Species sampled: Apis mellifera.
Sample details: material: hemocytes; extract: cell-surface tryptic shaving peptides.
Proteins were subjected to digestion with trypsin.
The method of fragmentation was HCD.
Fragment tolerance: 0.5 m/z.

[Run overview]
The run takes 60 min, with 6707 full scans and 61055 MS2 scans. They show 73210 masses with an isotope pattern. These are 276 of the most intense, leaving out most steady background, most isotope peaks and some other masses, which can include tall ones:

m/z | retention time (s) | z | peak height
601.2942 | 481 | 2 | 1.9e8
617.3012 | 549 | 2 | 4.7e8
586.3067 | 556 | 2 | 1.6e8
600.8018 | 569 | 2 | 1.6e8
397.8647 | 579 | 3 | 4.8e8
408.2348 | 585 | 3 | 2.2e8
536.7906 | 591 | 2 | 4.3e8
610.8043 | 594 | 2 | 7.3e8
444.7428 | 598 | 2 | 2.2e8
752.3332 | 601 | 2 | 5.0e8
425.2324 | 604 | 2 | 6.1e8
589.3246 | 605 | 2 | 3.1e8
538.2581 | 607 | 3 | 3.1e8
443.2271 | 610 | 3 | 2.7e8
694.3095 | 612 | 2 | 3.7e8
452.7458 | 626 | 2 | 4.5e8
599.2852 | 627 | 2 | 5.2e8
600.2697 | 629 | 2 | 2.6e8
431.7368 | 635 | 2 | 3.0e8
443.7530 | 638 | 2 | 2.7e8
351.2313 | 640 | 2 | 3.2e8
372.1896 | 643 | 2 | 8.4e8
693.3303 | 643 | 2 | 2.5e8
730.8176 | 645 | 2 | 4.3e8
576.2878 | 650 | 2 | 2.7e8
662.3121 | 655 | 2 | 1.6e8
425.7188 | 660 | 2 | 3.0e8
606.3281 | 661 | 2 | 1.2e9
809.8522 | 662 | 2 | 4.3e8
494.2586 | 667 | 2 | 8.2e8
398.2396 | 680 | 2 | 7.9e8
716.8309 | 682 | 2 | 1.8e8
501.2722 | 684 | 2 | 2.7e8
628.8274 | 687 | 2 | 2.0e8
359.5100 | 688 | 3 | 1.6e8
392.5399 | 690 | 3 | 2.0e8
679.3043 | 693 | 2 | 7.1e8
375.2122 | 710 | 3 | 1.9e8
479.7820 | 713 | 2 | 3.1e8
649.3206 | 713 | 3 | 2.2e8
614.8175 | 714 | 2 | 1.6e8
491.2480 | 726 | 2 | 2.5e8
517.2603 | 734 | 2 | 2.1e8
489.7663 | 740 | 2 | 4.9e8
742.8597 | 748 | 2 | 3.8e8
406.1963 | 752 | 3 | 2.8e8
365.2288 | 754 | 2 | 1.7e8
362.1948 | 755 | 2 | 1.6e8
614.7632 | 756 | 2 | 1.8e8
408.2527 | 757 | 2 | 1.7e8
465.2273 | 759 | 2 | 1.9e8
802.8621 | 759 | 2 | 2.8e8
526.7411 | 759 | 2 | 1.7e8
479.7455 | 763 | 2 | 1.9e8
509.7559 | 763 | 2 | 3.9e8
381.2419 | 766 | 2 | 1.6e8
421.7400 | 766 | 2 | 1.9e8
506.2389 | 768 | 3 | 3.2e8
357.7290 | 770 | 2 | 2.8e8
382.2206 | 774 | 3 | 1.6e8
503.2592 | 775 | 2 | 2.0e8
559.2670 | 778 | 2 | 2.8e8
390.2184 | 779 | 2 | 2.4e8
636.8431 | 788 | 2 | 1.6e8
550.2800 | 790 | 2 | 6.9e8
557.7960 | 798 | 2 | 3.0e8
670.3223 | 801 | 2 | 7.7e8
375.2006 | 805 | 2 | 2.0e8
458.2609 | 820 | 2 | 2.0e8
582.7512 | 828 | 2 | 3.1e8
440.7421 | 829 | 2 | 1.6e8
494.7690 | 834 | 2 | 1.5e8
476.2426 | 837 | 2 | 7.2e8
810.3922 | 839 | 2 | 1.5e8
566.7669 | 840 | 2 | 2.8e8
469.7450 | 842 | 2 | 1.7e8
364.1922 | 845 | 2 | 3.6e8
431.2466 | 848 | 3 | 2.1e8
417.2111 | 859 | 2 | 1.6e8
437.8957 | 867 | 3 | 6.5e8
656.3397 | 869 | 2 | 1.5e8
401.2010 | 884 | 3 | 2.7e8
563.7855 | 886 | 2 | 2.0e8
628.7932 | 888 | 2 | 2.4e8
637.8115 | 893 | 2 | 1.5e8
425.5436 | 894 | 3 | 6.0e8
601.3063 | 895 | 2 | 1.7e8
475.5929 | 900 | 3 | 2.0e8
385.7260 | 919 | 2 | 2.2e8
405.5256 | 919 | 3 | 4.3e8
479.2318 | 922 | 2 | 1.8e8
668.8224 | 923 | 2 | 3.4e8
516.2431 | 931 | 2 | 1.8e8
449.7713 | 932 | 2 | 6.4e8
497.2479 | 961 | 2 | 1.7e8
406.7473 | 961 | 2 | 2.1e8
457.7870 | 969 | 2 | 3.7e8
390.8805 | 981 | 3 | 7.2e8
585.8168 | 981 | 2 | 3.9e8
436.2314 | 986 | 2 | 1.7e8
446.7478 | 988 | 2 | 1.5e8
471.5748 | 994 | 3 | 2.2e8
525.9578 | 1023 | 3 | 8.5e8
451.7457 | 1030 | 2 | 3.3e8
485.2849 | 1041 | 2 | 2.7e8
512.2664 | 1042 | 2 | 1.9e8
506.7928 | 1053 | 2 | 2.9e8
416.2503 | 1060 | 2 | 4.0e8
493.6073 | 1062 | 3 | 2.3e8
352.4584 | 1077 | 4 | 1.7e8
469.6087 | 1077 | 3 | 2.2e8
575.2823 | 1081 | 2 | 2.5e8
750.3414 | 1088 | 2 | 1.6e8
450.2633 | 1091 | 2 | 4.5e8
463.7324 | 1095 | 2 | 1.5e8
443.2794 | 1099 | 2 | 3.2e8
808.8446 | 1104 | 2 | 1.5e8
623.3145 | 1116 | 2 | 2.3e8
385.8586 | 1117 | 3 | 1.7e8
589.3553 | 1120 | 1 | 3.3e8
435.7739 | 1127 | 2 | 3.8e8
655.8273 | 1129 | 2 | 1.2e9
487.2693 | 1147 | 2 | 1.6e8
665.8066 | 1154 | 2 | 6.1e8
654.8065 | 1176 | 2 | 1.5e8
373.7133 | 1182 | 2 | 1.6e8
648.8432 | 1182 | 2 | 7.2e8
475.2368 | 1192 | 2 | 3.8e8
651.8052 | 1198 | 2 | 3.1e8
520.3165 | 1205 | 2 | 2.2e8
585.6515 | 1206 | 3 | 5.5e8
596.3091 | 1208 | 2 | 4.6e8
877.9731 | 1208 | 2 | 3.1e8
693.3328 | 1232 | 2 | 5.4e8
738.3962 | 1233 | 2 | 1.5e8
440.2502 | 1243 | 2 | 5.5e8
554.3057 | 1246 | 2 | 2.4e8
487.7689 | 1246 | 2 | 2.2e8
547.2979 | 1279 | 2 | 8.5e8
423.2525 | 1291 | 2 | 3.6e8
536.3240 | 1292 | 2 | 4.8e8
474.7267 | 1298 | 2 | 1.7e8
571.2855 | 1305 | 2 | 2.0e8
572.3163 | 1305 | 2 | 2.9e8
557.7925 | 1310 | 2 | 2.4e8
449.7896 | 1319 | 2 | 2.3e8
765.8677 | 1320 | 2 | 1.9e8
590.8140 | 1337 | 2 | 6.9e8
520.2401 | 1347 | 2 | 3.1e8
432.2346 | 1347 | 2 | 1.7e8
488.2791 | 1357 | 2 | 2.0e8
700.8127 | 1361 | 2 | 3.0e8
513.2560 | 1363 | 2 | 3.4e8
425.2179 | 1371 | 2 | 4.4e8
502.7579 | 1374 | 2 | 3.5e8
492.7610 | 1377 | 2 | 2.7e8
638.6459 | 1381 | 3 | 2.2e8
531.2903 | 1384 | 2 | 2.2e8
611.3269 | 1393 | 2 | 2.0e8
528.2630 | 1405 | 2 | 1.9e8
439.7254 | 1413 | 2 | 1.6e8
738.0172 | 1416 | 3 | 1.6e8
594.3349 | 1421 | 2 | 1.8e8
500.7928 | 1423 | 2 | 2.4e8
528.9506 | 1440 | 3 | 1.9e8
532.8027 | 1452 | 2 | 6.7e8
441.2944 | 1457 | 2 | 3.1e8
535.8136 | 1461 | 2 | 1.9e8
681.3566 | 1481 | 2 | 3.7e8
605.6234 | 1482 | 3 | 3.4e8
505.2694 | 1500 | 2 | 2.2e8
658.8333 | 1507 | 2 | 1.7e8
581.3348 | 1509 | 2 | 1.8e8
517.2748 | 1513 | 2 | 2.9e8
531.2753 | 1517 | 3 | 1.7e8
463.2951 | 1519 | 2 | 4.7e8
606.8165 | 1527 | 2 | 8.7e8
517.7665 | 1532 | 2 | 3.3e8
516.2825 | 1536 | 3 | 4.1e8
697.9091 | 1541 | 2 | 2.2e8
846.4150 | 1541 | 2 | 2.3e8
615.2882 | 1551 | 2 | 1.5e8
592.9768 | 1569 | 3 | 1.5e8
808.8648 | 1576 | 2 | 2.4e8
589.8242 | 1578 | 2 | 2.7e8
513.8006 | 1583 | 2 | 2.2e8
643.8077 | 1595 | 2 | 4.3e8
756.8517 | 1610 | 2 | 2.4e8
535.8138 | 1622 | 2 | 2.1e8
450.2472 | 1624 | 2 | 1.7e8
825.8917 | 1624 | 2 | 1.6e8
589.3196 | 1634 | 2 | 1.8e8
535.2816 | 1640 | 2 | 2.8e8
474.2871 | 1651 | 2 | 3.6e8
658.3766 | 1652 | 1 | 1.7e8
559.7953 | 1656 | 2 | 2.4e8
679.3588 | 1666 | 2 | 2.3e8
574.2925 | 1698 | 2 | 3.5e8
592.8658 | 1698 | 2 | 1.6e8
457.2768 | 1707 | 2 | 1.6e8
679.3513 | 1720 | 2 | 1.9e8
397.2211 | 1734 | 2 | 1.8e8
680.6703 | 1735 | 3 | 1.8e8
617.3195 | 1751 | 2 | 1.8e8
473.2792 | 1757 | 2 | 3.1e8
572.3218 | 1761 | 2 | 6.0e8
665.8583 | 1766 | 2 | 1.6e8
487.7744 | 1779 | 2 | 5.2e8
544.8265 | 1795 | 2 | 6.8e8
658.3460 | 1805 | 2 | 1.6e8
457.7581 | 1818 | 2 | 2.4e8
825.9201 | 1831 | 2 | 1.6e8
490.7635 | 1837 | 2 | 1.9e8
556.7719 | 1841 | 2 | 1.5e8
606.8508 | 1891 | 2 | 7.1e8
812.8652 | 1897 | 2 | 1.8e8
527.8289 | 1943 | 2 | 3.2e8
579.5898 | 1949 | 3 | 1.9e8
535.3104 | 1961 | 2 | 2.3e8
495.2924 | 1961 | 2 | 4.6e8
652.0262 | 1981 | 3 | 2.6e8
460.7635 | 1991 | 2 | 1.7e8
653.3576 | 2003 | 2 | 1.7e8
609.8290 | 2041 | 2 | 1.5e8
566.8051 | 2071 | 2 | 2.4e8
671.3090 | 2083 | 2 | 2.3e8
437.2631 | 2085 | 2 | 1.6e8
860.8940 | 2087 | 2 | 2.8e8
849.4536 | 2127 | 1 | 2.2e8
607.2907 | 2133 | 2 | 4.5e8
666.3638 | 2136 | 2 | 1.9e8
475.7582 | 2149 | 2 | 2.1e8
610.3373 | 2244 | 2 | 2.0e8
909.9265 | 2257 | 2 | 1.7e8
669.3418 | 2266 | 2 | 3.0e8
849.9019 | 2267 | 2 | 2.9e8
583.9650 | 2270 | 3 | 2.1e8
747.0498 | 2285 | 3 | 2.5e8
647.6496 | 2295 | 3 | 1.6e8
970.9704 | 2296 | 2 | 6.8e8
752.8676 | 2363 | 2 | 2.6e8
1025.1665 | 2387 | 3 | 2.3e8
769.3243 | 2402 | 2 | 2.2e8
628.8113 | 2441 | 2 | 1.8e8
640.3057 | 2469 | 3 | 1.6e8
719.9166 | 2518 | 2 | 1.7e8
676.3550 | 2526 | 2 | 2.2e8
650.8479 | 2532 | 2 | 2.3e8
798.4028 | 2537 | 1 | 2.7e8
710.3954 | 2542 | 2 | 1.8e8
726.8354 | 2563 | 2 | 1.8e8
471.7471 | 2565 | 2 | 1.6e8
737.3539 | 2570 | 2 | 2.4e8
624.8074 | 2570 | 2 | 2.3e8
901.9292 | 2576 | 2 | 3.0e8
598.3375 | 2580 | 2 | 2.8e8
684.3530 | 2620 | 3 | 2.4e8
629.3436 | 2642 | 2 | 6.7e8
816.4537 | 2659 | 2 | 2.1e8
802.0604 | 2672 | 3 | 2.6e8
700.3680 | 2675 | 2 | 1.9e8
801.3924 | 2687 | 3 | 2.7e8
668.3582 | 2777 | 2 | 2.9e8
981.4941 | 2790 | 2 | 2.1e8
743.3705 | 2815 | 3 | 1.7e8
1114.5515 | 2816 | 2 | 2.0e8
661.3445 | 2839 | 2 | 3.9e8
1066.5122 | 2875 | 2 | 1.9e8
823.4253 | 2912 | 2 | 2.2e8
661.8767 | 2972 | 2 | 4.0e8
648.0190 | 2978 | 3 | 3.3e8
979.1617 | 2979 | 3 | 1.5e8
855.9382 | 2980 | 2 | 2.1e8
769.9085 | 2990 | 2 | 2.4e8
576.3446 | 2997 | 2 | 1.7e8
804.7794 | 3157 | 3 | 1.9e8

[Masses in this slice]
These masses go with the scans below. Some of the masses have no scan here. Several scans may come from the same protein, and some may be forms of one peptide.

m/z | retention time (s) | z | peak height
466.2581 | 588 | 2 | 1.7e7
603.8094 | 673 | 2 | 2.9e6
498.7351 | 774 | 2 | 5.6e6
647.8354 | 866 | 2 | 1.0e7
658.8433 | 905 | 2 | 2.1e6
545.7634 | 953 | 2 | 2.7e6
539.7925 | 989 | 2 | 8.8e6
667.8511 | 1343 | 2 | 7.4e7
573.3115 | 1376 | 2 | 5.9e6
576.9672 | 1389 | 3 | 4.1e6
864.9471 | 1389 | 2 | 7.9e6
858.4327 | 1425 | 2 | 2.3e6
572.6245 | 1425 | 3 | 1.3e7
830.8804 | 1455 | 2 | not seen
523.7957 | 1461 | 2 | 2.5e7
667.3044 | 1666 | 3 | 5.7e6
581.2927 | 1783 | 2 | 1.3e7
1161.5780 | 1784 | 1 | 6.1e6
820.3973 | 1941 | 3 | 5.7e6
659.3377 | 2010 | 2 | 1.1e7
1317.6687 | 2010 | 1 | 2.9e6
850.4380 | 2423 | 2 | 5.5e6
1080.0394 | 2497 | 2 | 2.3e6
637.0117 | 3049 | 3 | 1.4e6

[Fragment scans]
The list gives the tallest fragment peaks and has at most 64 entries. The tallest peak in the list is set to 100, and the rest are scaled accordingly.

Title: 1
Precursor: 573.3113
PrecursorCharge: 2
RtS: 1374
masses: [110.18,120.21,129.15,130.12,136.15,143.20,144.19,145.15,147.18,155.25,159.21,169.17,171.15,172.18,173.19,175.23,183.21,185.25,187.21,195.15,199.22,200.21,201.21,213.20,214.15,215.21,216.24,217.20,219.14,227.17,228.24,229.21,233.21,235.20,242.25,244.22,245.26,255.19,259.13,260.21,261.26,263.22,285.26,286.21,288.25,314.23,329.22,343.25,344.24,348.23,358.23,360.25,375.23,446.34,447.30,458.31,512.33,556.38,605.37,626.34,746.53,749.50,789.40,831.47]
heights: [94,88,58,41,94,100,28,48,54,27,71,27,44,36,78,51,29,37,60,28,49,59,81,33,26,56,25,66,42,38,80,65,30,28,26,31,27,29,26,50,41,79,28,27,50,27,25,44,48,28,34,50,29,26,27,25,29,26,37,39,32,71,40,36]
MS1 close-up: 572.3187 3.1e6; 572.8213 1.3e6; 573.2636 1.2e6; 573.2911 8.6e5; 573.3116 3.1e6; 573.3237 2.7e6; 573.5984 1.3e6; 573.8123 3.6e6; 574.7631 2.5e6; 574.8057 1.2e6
Assigned peaks: none
Peptide: not identified

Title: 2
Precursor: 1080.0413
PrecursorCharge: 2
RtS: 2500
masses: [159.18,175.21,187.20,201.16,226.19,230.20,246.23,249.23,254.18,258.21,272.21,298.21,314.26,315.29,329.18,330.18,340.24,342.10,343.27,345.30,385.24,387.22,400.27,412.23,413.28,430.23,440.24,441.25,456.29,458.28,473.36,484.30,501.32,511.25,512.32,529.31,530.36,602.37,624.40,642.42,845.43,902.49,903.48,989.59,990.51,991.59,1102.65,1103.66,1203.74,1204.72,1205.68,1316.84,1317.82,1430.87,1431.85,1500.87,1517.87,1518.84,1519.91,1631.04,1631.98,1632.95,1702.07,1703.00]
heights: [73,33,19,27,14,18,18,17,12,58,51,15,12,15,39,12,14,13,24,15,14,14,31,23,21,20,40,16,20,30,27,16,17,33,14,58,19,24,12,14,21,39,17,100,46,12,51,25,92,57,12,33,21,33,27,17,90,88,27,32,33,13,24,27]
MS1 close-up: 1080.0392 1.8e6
Assigned peaks: {"175.21": "y1+", "246.23": "y2+", "345.30": "y3+", "473.36": "y4+", "602.37": "y5+", "845.43": "y7+", "902.49": "y8+", "989.59": "y9+", "1102.65": "y10+", "1203.74": "y11+", "1316.84": "y12+", "1430.87": "y13+", "1517.87": "y14+", "1631.04": "y15+", "1702.07": "y16+", "201.16": "b2+", "272.21": "b3+", "458.28": "b4+", "529.31": "b5+", "642.42": "b6+", "456.29": "y4-NH3+", "1500.87": "y14-NH3+", "254.18": "b3-H2O+", "440.24": "b4-H2O+", "511.25": "b5-H2O+", "624.40": "b6-H2O+", "430.23": "a4+", "501.32": "a5+", "159.18": "Imm-W", "441.25": "b4-H2O+ isotope", "512.32": "b5-H2O+ isotope", "530.36": "b5+ isotope", "903.48": "y8+ isotope", "990.51": "y9+ isotope", "1103.66": "y10+ isotope", "1204.72": "y11+ isotope", "1317.82": "y12+ isotope", "1431.85": "y13+ isotope", "1518.84": "y14+ isotope", "1631.98": "y15+ isotope", "1703.00": "y16+ isotope"}
Peptide: EAAWAISNLTISGNEEQVAR
Confidence: confident
From: Importin subunit alpha (412511, A0A7M7LQY8)

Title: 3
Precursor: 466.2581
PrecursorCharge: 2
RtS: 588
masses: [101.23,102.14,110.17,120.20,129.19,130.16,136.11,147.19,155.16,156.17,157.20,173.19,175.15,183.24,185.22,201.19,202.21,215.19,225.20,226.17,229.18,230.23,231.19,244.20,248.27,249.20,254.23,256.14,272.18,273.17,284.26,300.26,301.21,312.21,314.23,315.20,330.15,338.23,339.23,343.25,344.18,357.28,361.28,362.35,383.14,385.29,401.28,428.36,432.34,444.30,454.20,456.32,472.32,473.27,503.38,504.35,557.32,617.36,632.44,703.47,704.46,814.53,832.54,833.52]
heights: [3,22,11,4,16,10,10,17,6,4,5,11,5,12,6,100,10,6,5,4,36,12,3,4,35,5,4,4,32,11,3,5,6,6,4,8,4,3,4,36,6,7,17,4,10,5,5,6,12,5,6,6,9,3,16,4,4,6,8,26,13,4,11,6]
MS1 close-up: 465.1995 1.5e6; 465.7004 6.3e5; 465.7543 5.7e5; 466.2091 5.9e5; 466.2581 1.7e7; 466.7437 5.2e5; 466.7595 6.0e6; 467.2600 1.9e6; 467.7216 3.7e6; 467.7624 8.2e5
Assigned peaks: {"147.19": "y1+", "248.27": "y2+", "361.28": "y3+", "432.34": "y4+", "503.38": "y5+", "632.44": "y6+", "703.47": "y7+", "832.54": "y8+", "229.18": "b2+", "300.26": "b3+", "129.19": "y1-H2O+", "814.53": "y8-H2O+", "201.19": "a2+", "272.18": "a3+", "401.28": "a4+", "472.32": "a5+", "343.25": "y3-H2O+ or y7-H2O++", "362.35": "y3+ isotope", "504.35": "y5+ isotope", "704.46": "y7+ isotope", "833.52": "y8+ isotope"}
Peptide: VEAEAAITK
Confidence: confident
From: Dolichyl-diphosphooligosaccharide--protein glycosyltransferase subunit 1 (Rpn1, A0A7M6UGK8)

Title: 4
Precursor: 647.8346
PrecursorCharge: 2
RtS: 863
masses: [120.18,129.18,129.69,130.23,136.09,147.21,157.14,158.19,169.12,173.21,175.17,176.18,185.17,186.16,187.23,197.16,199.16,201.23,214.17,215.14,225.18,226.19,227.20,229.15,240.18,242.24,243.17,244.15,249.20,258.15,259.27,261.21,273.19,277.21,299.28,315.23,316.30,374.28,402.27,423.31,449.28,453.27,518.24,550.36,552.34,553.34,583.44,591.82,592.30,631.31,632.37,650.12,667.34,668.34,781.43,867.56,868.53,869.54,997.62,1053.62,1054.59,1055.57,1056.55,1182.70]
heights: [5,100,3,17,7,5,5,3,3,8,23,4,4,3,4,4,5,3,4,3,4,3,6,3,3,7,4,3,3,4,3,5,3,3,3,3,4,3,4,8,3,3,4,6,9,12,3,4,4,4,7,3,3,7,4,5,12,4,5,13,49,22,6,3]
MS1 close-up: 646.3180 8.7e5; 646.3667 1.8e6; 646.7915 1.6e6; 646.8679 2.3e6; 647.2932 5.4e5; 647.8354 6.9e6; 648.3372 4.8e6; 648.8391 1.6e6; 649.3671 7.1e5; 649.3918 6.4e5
Assigned peaks: {"175.17": "y1+", "453.27": "y3+", "552.34": "y4+", "667.34": "y5+", "867.56": "y7+", "1053.62": "y9+", "242.24": "b2+", "299.28": "b3+", "157.14": "y1-H2O+", "273.19": "y2-NH3+", "225.18": "b2-NH3+", "214.17": "a2+", "136.09": "Imm-Y"}
Peptide: LKGESIDVYDR
Confidence: confident
From: Dolichyl-diphosphooligosaccharide--protein glycosyltransferase subunit 1 (Rpn1, A0A7M6UGK8)

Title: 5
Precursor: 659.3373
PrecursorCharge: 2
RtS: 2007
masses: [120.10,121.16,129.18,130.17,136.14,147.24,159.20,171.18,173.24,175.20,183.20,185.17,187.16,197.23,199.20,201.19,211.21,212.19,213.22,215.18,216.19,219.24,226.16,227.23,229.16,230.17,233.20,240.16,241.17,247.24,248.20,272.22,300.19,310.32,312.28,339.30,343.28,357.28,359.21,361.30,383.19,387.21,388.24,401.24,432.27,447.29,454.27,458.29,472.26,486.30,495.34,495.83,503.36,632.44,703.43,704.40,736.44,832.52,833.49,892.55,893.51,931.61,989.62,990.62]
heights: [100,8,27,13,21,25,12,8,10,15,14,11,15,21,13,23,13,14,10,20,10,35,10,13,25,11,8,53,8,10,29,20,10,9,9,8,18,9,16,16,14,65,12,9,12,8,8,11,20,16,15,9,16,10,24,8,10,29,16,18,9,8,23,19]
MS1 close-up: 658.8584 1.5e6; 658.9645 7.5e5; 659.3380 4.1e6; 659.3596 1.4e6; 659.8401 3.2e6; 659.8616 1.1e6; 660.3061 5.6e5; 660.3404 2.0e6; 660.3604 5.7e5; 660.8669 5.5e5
Against scan 3, the neutral mass is about 386.16 Da heavier. Shared peaks include that scan's y1+, y2+, y3+, y4+, y5+, y6+, y7+ and y8+.
Assigned peaks: {"147.24": "y1+", "248.20": "y2+", "361.30": "y3+", "432.27": "y4+", "503.36": "y5+", "632.44": "y6+", "703.43": "y7+", "832.52": "y8+", "931.61": "y9+", "240.16": "b2+", "387.21": "b3+", "486.30": "b4+", "129.18": "y1-H2O+", "212.19": "a2+", "359.21": "a3+", "458.29": "a4+", "343.28": "y3-H2O+ or y7-H2O++", "120.10": "Imm-F", "388.24": "b3+ isotope", "704.40": "y7+ isotope", "833.49": "y8+ isotope"}
Peptide: [-17.0265]-QQFVEAEAAITK
Confidence: confident
From: Dolichyl-diphosphooligosaccharide--protein glycosyltransferase subunit 1 (Rpn1, A0A7M6UGK8)

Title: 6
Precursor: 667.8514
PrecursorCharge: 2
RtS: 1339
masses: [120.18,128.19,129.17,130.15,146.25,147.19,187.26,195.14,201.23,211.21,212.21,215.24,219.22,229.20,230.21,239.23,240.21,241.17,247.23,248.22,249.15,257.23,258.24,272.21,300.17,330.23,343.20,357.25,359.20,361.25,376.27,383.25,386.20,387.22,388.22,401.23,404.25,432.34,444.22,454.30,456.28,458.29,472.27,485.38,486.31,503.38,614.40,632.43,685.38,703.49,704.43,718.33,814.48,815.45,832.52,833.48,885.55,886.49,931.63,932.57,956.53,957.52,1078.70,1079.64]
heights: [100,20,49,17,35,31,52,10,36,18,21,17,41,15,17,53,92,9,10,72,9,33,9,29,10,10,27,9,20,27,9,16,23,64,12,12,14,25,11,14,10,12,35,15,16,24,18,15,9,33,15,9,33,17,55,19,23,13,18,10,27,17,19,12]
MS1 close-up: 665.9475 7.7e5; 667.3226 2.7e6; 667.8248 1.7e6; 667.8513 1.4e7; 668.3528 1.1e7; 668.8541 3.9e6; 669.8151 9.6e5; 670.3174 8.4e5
Relative to scan 5, this peptide measures about 17.03 Da heavier. The peaks in common include that scan's y1+, y2+, y3+, y4+, y7+, y8+ and y9+. Shifted by that mass: that scan's b2+ to 257.23, b3+ to 404.25.
Assigned peaks: {"147.19": "y1+", "248.22": "y2+", "361.25": "y3+", "432.34": "y4+", "703.49": "y7+", "832.52": "y8+", "931.63": "y9+", "1078.70": "y10+", "257.23": "b2+", "404.25": "b3+", "129.17": "y1-H2O+", "230.21": "y2-H2O+", "239.23": "b2-H2O+", "240.21": "b2-NH3+", "386.20": "b3-H2O+", "387.22": "b3-NH3+", "486.31": "b4-NH3+", "685.38": "b6-H2O+", "814.48": "b7-H2O+", "885.55": "b8-H2O+", "956.53": "b9-H2O+", "229.20": "a2+", "376.27": "a3+", "485.38": "y5-H2O+ or b4-H2O+", "503.38": "b4+ or y5+", "614.40": "b5-H2O+ or y6-H2O+", "632.43": "b5+ or y6+", "120.18": "Imm-F", "388.22": "b3-NH3+ isotope", "704.43": "y7+ isotope", "833.48": "y8+ isotope", "932.57": "y9+ isotope", "1079.64": "y10+ isotope"}
Peptide: QQFVEAEAAITK
Confidence: confident
From: Dolichyl-diphosphooligosaccharide--protein glycosyltransferase subunit 1 (Rpn1, A0A7M6UGK8)

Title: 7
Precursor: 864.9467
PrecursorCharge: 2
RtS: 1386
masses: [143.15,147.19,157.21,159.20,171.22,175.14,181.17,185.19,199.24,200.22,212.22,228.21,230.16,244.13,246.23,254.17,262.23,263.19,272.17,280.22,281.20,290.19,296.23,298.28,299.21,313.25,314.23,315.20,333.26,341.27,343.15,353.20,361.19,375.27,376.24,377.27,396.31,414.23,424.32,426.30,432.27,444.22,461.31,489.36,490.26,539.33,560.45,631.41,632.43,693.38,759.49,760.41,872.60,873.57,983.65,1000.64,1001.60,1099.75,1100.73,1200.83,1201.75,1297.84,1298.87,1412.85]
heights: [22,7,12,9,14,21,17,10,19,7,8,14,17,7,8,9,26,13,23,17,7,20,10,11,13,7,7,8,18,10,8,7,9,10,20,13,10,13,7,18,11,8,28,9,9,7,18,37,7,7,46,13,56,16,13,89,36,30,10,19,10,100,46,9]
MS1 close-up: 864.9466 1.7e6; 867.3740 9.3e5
Assigned peaks: {"175.14": "y1+", "246.23": "y2+", "333.26": "y3+", "461.31": "y4+", "560.45": "y5+", "631.41": "y6+", "759.49": "y7+", "872.60": "y8+", "1000.64": "y9+", "1099.75": "y10+", "1200.83": "y11+", "1297.84": "y12+", "1412.85": "y13+", "143.15": "b2+", "230.16": "b3+", "432.27": "b5+", "157.21": "y1-H2O+", "228.21": "y2-H2O+", "315.20": "y3-H2O+", "444.22": "y4-NH3+", "983.65": "y9-NH3+", "212.22": "b3-H2O+", "299.21": "b4-H2O+", "414.23": "b5-H2O+", "632.43": "y6+ isotope", "760.41": "y7+ isotope", "873.57": "y8+ isotope", "1001.60": "y9+ isotope", "1100.73": "y10+ isotope", "1201.75": "y11+ isotope", "1298.87": "y12+ isotope"}
Peptide: AASSDPTVQLQAVQSAR
Confidence: confident
From: Importin subunit alpha (412511, A0A7M7LQY8)

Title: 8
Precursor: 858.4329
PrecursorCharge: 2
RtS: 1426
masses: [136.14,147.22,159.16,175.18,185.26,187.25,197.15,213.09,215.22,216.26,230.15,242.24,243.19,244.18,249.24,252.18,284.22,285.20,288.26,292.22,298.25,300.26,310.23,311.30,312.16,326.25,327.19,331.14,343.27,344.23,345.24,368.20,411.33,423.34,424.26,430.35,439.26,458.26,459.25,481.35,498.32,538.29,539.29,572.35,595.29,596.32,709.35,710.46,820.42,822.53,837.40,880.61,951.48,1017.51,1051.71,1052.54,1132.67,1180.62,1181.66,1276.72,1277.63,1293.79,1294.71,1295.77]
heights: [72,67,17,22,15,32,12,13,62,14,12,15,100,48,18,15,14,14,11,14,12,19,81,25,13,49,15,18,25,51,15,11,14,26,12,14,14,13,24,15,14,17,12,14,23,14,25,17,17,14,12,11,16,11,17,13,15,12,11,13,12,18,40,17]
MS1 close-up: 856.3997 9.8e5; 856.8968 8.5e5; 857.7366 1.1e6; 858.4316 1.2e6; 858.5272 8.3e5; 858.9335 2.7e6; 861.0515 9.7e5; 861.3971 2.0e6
Assigned peaks: {"147.22": "y1+", "310.23": "y2+", "423.34": "y3+", "538.29": "y4+", "880.61": "y7+", "1017.51": "y8+", "243.19": "b2+", "344.23": "b3+", "951.48": "b8+", "1293.79": "b11+", "292.22": "y2-H2O+", "326.25": "b3-H2O+", "439.26": "b4-H2O+", "1276.72": "b11-NH3+", "215.22": "a2+", "136.14": "Imm-Y", "1277.63": "b11-NH3+ isotope"}
Peptide: IETLQNHDNIDIYK
Confidence: confident
From: Importin subunit alpha (412511, A0A7M7LQY8)

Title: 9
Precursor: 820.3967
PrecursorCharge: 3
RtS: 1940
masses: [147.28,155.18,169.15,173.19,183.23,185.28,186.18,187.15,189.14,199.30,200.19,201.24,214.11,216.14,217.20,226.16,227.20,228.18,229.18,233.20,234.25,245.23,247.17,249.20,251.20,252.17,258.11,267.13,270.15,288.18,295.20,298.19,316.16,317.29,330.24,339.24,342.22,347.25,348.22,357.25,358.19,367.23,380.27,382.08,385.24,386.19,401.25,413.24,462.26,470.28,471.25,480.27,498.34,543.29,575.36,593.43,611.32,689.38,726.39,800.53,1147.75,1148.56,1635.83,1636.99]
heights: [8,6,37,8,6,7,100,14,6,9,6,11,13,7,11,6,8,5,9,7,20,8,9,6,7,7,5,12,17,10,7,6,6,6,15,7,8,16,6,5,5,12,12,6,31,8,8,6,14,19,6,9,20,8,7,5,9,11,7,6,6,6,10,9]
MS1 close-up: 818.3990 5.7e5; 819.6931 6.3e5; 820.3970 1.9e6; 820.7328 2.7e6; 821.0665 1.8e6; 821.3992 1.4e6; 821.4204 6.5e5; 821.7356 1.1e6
Assigned peaks: {"234.25": "y2+", "347.25": "y3+", "462.26": "y4+", "575.36": "y5+", "288.18": "y5++", "689.38": "y6+", "1147.75": "y10+", "1635.83": "y14+", "214.11": "b2+", "382.08": "b4+", "470.28": "b9++", "216.14": "y2-H2O+", "217.20": "y2-NH3+", "330.24": "y3-NH3+", "186.18": "a2+", "147.28": "y1+ or b3-H2O++", "1636.99": "y14+ isotope"}
Peptide: NVPATDLIDEEDSDKQNLDLSK
Confidence: fairly confident
From: Importin subunit alpha (412511, A0A7M7LQY8)

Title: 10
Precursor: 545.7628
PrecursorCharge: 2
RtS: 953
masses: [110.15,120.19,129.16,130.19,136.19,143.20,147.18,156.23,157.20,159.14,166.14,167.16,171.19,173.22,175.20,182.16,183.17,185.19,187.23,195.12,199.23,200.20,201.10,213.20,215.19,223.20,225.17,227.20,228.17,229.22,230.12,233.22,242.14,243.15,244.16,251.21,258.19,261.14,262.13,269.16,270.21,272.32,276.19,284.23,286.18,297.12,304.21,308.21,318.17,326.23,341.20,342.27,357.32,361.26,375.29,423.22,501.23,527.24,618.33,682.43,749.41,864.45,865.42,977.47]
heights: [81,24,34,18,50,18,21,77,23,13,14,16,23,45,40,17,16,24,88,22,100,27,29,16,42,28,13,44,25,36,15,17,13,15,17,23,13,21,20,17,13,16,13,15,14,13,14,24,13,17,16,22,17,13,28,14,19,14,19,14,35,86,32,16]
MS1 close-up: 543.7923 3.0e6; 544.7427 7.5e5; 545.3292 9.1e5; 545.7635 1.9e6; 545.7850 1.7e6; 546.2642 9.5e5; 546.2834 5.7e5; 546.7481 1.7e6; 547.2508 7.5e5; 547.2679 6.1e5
Assigned peaks: {"175.20": "y1+", "304.21": "y2+", "375.29": "y3+", "618.33": "y5+", "749.41": "y6+", "864.45": "y7+", "977.47": "y8+", "227.20": "b2+", "342.27": "b3+", "286.18": "y2-H2O+", "199.23": "a2+", "865.42": "y7+ isotope"}
Peptide: LLDMNEAER
Confidence: confident
From: Obg-like ATPase 1 (413266, A0A7M7IQ10)

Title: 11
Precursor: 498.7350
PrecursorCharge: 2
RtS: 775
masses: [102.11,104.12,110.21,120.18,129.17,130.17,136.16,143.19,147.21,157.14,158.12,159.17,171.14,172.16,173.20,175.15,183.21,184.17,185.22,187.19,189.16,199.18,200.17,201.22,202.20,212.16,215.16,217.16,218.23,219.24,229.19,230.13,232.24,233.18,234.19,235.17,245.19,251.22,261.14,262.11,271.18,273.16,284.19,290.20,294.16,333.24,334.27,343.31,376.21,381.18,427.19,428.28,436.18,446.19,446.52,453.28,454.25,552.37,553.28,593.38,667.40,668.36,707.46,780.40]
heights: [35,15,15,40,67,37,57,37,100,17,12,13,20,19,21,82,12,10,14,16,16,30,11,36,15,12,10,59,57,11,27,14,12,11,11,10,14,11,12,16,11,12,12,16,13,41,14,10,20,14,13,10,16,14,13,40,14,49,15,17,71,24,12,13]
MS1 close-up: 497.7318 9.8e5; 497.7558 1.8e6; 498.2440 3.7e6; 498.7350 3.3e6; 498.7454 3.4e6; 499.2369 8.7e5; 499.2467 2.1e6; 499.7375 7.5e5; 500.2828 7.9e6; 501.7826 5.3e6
Compared with scan 4, this peptide measures about 298.20 Da lighter. Shared peaks include that scan's y1+, y3+, y4+ and y5+.
Assigned peaks: {"175.15": "y1+", "290.20": "y2+", "453.28": "y3+", "552.37": "y4+", "667.40": "y5+", "780.40": "y6+", "217.16": "b2+", "707.46": "b6+", "157.14": "y1-H2O+", "273.16": "y2-NH3+", "199.18": "b2-H2O+", "427.19": "b4-H2O+", "102.11": "a1+", "189.16": "a2+", "136.16": "Imm-Y", "454.25": "y3+ isotope", "553.28": "y4+ isotope", "668.36": "y5+ isotope"}
Peptide: ESIDVYDR
Confidence: confident
From: Dolichyl-diphosphooligosaccharide--protein glycosyltransferase subunit 1 (Rpn1, A0A7M6UGK8)

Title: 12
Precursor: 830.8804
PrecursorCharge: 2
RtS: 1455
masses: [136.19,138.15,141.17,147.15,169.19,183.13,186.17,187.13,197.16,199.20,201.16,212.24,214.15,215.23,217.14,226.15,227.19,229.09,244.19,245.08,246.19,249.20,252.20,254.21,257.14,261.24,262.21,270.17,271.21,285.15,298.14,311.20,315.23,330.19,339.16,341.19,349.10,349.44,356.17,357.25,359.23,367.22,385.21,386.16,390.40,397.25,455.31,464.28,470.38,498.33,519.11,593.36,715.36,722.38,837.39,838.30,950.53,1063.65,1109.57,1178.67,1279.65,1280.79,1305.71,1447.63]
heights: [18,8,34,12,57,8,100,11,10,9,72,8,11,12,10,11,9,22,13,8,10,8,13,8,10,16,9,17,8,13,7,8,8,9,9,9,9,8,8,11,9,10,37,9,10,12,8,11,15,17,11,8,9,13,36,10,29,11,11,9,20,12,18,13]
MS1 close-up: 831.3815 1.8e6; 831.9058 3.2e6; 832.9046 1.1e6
Compared with scan 9, this peptide measures about 798.42 Da lighter. Shared peaks include that scan's b2+. Moved by the same mass: scan 9's y10+ to 349.44 (y3+ here), y14+ to 837.39 (y7+ here).
Assigned peaks: {"147.15": "y1+", "262.21": "y2+", "349.44": "y3+", "464.28": "y4+", "593.36": "y5+", "722.38": "y6+", "837.39": "y7+", "950.53": "y8+", "1063.65": "y9+", "1178.67": "y10+", "1279.65": "y11+", "1447.63": "y13+", "214.15": "b2+", "311.20": "b3+", "244.19": "y2-H2O+", "197.16": "b2-NH3+", "186.17": "a2+", "455.31": "a5+", "838.30": "y7+ isotope", "1280.79": "y11+ isotope"}
Peptide: NVPATDLIDEEDSDK
Confidence: confident
From: Importin subunit alpha (412511, A0A7M7LQY8)

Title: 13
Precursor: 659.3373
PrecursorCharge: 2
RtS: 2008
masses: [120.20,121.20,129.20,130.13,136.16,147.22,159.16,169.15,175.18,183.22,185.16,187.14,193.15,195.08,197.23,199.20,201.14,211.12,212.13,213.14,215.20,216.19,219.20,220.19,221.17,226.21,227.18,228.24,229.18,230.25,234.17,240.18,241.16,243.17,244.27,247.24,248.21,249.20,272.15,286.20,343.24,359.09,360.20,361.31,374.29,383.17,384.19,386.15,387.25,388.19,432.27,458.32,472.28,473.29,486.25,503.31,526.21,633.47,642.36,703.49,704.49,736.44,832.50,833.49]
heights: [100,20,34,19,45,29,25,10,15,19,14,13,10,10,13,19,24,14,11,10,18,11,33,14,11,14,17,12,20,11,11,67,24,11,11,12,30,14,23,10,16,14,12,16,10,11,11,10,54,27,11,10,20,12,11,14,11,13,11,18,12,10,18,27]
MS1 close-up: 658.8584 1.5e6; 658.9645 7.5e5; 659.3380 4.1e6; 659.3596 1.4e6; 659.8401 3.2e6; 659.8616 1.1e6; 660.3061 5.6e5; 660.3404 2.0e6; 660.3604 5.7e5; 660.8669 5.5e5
Same precursor as scan 5 and at about the same time. Shared peaks include that scan's b4+, y1+, y2+, y3+, y4+, y5+, y7+ and y8+.
Assigned peaks: {"147.22": "y1+", "248.21": "y2+", "361.31": "y3+", "432.27": "y4+", "503.31": "y5+", "703.49": "y7+", "832.50": "y8+", "240.18": "b2+", "387.25": "b3+", "486.25": "b4+", "129.20": "y1-H2O+", "458.32": "a4+", "120.20": "Imm-F"}
Peptide: [-17.0265]-QQFVEAEAAITK
Confidence: confident
From: Dolichyl-diphosphooligosaccharide--protein glycosyltransferase subunit 1 (Rpn1, A0A7M6UGK8)

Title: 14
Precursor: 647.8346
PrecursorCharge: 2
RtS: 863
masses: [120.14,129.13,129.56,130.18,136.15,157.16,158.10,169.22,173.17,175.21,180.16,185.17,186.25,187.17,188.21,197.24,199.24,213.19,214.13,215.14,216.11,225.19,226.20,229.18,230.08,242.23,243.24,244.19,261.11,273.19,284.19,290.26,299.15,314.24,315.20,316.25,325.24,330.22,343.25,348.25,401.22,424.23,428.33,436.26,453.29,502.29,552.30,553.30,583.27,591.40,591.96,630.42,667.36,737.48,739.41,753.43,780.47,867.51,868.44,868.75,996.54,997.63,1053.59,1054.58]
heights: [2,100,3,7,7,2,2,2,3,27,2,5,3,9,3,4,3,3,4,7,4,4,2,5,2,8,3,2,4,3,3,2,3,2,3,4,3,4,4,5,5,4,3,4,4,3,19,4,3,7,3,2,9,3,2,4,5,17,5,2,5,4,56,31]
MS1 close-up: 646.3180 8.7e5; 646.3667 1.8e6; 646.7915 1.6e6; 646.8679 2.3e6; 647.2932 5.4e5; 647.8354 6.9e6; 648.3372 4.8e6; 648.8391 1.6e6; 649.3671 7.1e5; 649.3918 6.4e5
Same precursor as scan 4 and at about the same time. Recurring here: scan 4's b2+, y1+, y3+, y4+, y5+, y7+ and y9+.
Assigned peaks: {"175.21": "y1+", "290.26": "y2+", "453.29": "y3+", "552.30": "y4+", "667.36": "y5+", "780.47": "y6+", "867.51": "y7+", "996.54": "y8+", "1053.59": "y9+", "591.40": "y10++", "242.23": "b2+", "428.33": "b4+", "157.16": "y1-H2O+", "273.19": "y2-NH3+", "436.26": "y3-NH3+", "225.19": "b2-NH3+", "136.15": "Imm-Y", "553.30": "y4+ isotope", "868.44": "y7+ isotope", "997.63": "y8+ isotope", "1054.58": "y9+ isotope"}
Peptide: LKGESIDVYDR
Confidence: confident
From: Dolichyl-diphosphooligosaccharide--protein glycosyltransferase subunit 1 (Rpn1, A0A7M6UGK8)

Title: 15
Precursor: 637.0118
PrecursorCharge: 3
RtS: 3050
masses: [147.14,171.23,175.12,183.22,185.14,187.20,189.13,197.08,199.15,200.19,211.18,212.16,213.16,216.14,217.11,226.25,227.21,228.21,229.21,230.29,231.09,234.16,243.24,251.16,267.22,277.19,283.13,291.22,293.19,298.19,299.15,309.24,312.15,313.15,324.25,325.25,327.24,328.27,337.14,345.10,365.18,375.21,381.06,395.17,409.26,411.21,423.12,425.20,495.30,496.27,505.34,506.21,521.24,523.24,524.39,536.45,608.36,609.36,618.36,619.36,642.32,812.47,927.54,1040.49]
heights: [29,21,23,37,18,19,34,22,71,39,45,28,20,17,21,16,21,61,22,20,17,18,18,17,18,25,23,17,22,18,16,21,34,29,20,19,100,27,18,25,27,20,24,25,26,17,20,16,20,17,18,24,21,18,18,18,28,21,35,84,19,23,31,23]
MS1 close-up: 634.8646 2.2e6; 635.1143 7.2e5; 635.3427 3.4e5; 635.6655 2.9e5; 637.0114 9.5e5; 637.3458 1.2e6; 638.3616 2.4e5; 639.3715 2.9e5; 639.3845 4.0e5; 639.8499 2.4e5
Assigned peaks: {"147.14": "y1+", "505.34": "y4+", "642.32": "y5+", "812.47": "y7+", "927.54": "y8+", "1040.49": "y9+", "217.11": "b2+", "345.10": "b3+", "243.24": "y2-NH3+", "199.15": "b2-H2O+", "327.24": "b3-H2O+", "189.13": "a2+"}
Peptide: DTQVVQVVLDGIHNMLK
Confidence: confident
From: Importin subunit alpha (412511, A0A7M7LQY8)

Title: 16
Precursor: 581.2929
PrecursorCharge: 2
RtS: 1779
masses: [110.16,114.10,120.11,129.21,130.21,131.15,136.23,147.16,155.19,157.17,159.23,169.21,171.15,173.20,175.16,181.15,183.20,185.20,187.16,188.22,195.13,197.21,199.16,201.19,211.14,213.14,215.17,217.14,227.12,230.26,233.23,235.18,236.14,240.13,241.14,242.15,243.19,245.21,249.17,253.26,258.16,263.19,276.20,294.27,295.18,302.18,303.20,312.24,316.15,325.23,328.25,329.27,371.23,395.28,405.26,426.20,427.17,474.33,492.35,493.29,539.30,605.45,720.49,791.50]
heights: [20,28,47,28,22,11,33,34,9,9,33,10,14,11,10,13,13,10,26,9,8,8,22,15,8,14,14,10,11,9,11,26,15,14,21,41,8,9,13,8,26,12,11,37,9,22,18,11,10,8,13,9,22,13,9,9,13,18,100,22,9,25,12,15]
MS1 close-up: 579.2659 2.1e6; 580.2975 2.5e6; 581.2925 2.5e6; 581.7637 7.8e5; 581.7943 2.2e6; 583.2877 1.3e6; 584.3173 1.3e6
Assigned peaks: {"147.16": "y1+", "294.27": "y2+", "395.28": "y3+", "492.35": "y4+", "605.45": "y5+", "720.49": "y6+", "791.50": "y7+", "114.10": "b1+", "242.15": "b2+", "371.23": "b3+", "129.21": "y1-H2O+", "276.20": "y2-H2O+", "474.33": "y4-H2O+", "539.30": "b5-H2O+", "120.11": "Imm-F", "493.29": "y4+ isotope"}
Peptide: [+42.0106]-AQEADIPTFK
Confidence: confident
From: GTP-binding nuclear protein (410280, A0A7M7GYN2)

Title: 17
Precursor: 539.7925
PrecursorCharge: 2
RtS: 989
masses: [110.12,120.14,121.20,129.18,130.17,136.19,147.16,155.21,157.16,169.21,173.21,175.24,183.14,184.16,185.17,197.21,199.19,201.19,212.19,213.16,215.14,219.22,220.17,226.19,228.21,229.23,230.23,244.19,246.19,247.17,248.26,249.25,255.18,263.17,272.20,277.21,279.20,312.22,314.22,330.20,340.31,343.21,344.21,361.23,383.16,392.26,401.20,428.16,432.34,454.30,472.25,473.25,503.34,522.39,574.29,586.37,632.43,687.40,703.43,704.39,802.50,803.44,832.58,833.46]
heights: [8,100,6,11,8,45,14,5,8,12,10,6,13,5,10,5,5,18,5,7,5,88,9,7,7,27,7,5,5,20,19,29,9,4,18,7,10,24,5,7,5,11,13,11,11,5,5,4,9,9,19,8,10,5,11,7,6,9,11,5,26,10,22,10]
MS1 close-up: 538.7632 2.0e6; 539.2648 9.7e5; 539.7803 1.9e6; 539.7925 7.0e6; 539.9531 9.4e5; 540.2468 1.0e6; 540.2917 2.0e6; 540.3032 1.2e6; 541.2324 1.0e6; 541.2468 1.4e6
Relative to scan 3, this peptide measures about 147.07 Da heavier. Recurring here: scan 3's y1+, y3+, y4+, y5+, y6+, y7+ and y8+.
Assigned peaks: {"147.16": "y1+", "361.23": "y3+", "432.34": "y4+", "503.34": "y5+", "632.43": "y6+", "703.43": "y7+", "832.58": "y8+", "247.17": "b2+", "129.18": "y1-H2O+", "344.21": "y3-NH3+", "229.23": "b2-H2O+", "219.22": "a2+", "343.21": "y3-H2O+ or y7-H2O++", "704.39": "y7+ isotope", "833.46": "y8+ isotope"}
Peptide: FVEAEAAITK
Confidence: confident
From: Dolichyl-diphosphooligosaccharide--protein glycosyltransferase subunit 1 (Rpn1, A0A7M6UGK8)

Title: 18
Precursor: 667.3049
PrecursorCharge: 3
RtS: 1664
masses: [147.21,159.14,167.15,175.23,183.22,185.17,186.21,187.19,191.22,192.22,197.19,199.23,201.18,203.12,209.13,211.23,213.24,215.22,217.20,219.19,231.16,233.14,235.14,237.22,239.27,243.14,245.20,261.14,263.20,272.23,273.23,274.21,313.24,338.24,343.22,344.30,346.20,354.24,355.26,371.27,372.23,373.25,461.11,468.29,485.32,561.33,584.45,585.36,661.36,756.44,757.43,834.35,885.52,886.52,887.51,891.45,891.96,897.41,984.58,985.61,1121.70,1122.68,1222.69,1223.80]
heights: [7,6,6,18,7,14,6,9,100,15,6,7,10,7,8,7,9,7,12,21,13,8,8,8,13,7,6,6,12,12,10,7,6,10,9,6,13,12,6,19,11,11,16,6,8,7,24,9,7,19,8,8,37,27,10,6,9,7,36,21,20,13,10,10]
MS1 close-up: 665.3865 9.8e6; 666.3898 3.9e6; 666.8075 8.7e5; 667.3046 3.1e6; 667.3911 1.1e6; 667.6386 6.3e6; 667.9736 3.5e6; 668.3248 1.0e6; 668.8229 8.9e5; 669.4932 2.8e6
Assigned peaks: {"175.23": "y1+", "371.27": "y3+", "485.32": "y4+", "243.14": "y4++", "584.45": "y5+", "756.44": "y7+", "885.52": "y8+", "984.58": "y9+", "1121.70": "y10+", "561.33": "y10++", "1222.69": "y11+", "834.35": "y15++", "891.45": "y16++", "219.19": "b2+", "354.24": "y3-NH3+", "468.29": "y4-NH3+", "201.18": "b2-H2O+", "191.22": "a2+", "585.36": "y5+ isotope", "757.43": "y7+ isotope", "985.61": "y9+ isotope", "1122.68": "y10+ isotope", "1223.80": "y11+ isotope"}
Peptide: AFDDDDVTHVEGDVNPVR
Confidence: confident
From: Obg-like ATPase 1 (413266, A0A7M7IQ10)

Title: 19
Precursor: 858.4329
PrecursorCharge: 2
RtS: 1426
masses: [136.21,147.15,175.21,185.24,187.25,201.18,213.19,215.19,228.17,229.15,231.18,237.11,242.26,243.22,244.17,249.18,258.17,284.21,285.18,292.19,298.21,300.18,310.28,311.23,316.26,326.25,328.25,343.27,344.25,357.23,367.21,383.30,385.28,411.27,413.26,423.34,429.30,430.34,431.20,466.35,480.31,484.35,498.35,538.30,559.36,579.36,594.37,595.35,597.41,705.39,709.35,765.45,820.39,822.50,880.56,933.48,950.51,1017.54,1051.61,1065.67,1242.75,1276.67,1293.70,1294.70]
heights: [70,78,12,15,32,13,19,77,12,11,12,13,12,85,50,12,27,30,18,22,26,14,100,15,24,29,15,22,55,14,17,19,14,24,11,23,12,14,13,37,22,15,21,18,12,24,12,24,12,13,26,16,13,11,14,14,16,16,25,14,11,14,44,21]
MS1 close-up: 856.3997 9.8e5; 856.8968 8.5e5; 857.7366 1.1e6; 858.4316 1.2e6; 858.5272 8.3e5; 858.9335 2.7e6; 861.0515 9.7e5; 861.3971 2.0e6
The same precursor as scan 8 and at about the same time. Recurring here: scan 8's b3+, b11+, y1+, y2+, y3+, y4+, y7+ and y8+.
Assigned peaks: {"147.15": "y1+", "310.28": "y2+", "423.34": "y3+", "538.30": "y4+", "765.45": "y6+", "880.56": "y7+", "1017.54": "y8+", "243.22": "b2+", "344.25": "b3+", "1065.67": "b9+", "1293.70": "b11+", "292.19": "y2-H2O+", "326.25": "b3-H2O+", "933.48": "b8-H2O+", "1276.67": "b11-NH3+", "215.19": "a2+", "316.26": "a3+", "429.30": "a4+", "136.21": "Imm-Y", "1294.70": "b11+ isotope"}
Peptide: IETLQNHDNIDIYK
Confidence: confident
From: Importin subunit alpha (412511, A0A7M7LQY8)

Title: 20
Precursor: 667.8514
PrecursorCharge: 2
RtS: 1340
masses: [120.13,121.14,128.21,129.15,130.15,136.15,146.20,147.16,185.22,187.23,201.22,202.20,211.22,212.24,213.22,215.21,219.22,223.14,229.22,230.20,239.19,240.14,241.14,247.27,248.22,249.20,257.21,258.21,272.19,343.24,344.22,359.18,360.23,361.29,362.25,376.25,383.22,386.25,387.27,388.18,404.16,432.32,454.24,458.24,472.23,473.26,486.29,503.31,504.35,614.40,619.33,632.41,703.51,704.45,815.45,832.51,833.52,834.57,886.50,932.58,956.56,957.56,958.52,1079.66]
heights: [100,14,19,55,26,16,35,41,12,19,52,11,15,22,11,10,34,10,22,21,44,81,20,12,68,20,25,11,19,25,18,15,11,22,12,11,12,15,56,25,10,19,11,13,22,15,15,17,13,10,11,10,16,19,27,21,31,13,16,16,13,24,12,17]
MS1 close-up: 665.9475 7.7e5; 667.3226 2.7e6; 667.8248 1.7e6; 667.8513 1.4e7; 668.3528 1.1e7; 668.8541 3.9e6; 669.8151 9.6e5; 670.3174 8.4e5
The same precursor as scan 6 and at about the same time. The peaks in common include that scan's b2+, b3+, y1+, y2+, y3+, y4+, y7+ and y8+.
Assigned peaks: {"147.16": "y1+", "248.22": "y2+", "361.29": "y3+", "432.32": "y4+", "703.51": "y7+", "832.51": "y8+", "257.21": "b2+", "404.16": "b3+", "129.15": "y1-H2O+", "239.19": "b2-H2O+", "240.14": "b2-NH3+", "386.25": "b3-H2O+", "387.27": "b3-NH3+", "486.29": "b4-NH3+", "886.50": "b8-NH3+", "956.56": "b9-H2O+", "957.56": "b9-NH3+", "229.22": "a2+", "376.25": "a3+", "503.31": "b4+ or y5+", "614.40": "b5-H2O+ or y6-H2O+", "632.41": "b5+ or y6+", "815.45": "b7-NH3+ or y8-NH3+", "120.13": "Imm-F", "958.52": "b9-NH3+ isotope"}
Peptide: QQFVEAEAAITK
Confidence: confident
From: Dolichyl-diphosphooligosaccharide--protein glycosyltransferase subunit 1 (Rpn1, A0A7M6UGK8)

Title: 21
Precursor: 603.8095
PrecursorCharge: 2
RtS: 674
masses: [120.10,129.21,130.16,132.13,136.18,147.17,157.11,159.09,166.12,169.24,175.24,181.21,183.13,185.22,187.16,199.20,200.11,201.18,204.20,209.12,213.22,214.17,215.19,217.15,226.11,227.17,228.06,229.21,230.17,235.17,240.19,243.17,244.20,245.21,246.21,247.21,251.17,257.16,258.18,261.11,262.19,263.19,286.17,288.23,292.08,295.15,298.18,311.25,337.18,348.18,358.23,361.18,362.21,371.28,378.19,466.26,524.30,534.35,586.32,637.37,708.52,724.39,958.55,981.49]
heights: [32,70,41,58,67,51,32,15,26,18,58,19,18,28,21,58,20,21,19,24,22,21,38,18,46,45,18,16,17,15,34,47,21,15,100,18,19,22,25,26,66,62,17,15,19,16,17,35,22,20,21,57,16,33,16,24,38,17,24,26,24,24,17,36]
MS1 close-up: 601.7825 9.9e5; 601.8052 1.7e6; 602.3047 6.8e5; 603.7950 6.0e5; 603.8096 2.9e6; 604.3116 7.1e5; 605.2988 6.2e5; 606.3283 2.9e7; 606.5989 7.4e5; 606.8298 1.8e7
Assigned peaks: {"147.17": "y1+", "262.19": "y2+", "361.18": "y3+", "524.30": "y4+", "637.37": "y5+", "708.52": "y6+", "243.17": "b2+", "371.28": "b3+", "129.21": "y1-H2O+", "226.11": "b2-NH3+", "215.19": "a2+", "136.18": "Imm-Y", "362.21": "y3+ isotope"}
Peptide: NQQQALYVDK
Confidence: confident
From: Dolichyl-diphosphooligosaccharide--protein glycosyltransferase subunit 1 (Rpn1, A0A7M6UGK8)

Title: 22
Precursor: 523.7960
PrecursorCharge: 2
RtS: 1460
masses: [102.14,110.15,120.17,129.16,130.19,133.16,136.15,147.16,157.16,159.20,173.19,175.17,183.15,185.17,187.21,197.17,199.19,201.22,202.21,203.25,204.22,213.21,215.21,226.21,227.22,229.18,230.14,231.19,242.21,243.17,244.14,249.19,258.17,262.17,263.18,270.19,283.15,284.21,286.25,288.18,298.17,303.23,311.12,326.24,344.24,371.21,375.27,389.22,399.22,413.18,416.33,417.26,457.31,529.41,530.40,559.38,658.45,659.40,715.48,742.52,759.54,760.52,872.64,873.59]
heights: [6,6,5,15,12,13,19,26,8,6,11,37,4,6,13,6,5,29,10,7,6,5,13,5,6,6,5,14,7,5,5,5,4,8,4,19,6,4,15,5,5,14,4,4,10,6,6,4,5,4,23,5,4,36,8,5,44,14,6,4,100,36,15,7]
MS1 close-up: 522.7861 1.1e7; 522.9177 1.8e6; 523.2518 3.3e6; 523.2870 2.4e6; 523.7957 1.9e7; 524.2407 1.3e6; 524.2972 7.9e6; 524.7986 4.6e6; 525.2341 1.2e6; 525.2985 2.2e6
Assigned peaks: {"303.23": "y2+", "416.33": "y3+", "529.41": "y4+", "658.45": "y5+", "759.54": "y6+", "872.64": "y7+", "288.18": "b3+", "389.22": "b4+", "286.25": "y2-NH3+", "399.22": "y3-NH3+", "742.52": "y6-NH3+", "270.19": "b3-H2O+", "371.21": "b4-H2O+", "147.16": "a2+", "175.17": "y1+ or b2+", "417.26": "y3+ isotope", "530.40": "y4+ isotope", "659.40": "y5+ isotope", "760.52": "y6+ isotope", "873.59": "y7+ isotope"}
Peptide: SSITEIIQR
Confidence: confident
From: Dolichyl-diphosphooligosaccharide--protein glycosyltransferase subunit 1 (Rpn1, A0A7M6UGK8)

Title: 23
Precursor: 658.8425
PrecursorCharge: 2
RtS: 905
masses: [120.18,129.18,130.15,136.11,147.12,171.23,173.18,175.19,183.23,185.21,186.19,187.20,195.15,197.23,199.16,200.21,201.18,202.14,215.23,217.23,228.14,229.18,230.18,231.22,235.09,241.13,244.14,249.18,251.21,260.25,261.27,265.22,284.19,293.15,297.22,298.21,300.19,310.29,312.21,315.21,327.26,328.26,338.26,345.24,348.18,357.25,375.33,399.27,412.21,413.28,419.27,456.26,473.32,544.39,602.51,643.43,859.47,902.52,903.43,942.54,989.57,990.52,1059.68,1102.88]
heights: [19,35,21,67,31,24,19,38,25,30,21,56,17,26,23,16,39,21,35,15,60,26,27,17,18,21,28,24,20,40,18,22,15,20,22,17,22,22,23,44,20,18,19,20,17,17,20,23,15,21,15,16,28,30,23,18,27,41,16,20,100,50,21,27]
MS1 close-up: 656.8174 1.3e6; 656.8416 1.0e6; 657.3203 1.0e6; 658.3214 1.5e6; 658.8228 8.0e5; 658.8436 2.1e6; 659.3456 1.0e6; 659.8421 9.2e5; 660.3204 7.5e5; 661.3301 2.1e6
Compared with scan 2, this peptide measures about 842.40 Da lighter. Shared peaks include that scan's y1+, y3+, y4+, y8+ and y9+.
Assigned peaks: {"175.19": "y1+", "345.24": "y3+", "473.32": "y4+", "902.52": "y8+", "989.57": "y9+", "215.23": "b2+", "228.14": "y2-H2O+", "327.26": "y3-H2O+", "197.23": "b2-H2O+", "310.29": "b3-H2O+", "187.20": "a2+", "602.51": "y5+ or y11++", "903.43": "y8+ isotope", "990.52": "y9+ isotope"}
Peptide: LTISGNEEQVAR
Confidence: confident
From: Importin subunit alpha (412511, A0A7M7LQY8)

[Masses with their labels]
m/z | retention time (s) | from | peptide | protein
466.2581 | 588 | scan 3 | VEAEAAITK | Rpn1
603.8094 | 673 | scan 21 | NQQQALYVDK | Rpn1
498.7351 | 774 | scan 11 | ESIDVYDR | Rpn1
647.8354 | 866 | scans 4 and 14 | LKGESIDVYDR | Rpn1
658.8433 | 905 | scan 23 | LTISGNEEQVAR | Importin subunit alpha (A0A7M7LQY8)
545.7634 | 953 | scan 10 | LLDMNEAER | Obg-like ATPase 1 (A0A7M7IQ10)
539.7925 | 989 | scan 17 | FVEAEAAITK | Rpn1
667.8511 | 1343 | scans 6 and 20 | QQFVEAEAAITK | Rpn1
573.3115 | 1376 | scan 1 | not assigned | -
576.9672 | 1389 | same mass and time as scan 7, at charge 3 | AASSDPTVQLQAVQSAR | Importin subunit alpha (A0A7M7LQY8)
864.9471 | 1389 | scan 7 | AASSDPTVQLQAVQSAR | Importin subunit alpha (A0A7M7LQY8)
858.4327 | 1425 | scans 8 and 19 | IETLQNHDNIDIYK | Importin subunit alpha (A0A7M7LQY8)
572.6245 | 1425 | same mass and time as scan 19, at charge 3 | IETLQNHDNIDIYK | Importin subunit alpha (A0A7M7LQY8)
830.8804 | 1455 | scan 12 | NVPATDLIDEEDSDK | Importin subunit alpha (A0A7M7LQY8)
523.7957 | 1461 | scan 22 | SSITEIIQR | Rpn1
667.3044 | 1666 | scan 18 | AFDDDDVTHVEGDVNPVR | Obg-like ATPase 1 (A0A7M7IQ10)
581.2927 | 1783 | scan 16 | [+42.0106]-AQEADIPTFK | GTP-binding nuclear protein (A0A7M7GYN2)
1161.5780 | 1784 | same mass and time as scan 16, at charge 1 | [+42.0106]-AQEADIPTFK | GTP-binding nuclear protein (A0A7M7GYN2)
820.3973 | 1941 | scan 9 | NVPATDLIDEEDSDKQNLDLSK | Importin subunit alpha (A0A7M7LQY8)
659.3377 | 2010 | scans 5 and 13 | [-17.0265]-QQFVEAEAAITK | Rpn1
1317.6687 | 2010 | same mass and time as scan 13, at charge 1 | [-17.0265]-QQFVEAEAAITK | Rpn1
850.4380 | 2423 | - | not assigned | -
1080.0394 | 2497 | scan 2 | EAAWAISNLTISGNEEQVAR | Importin subunit alpha (A0A7M7LQY8)
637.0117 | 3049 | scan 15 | DTQVVQVVLDGIHNMLK | Importin subunit alpha (A0A7M7LQY8)

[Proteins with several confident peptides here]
- Scans 2, 7, 8, 9, 12, 15, 19 and 23: 7 peptides of Importin subunit alpha (412511, A0A7M7LQY8). These scans cover residues 47-68, 78-94, 385-404, 422-438 and 460-473 of its 516 residues.
- Scans 3, 4, 5, 6, 11, 13, 14, 17, 20, 21 and 22: 7 peptides of Dolichyl-diphosphooligosaccharide--protein glycosyltransferase subunit 1 (Rpn1, A0A7M6UGK8). These scans cover residues 527-546, 562-571 and 580-591 of its 608 residues.
- Scans 10 and 18: 2 peptides of Obg-like ATPase 1 (413266, A0A7M7IQ10). These scans cover residues 125-142 and 269-277 of its 397 residues.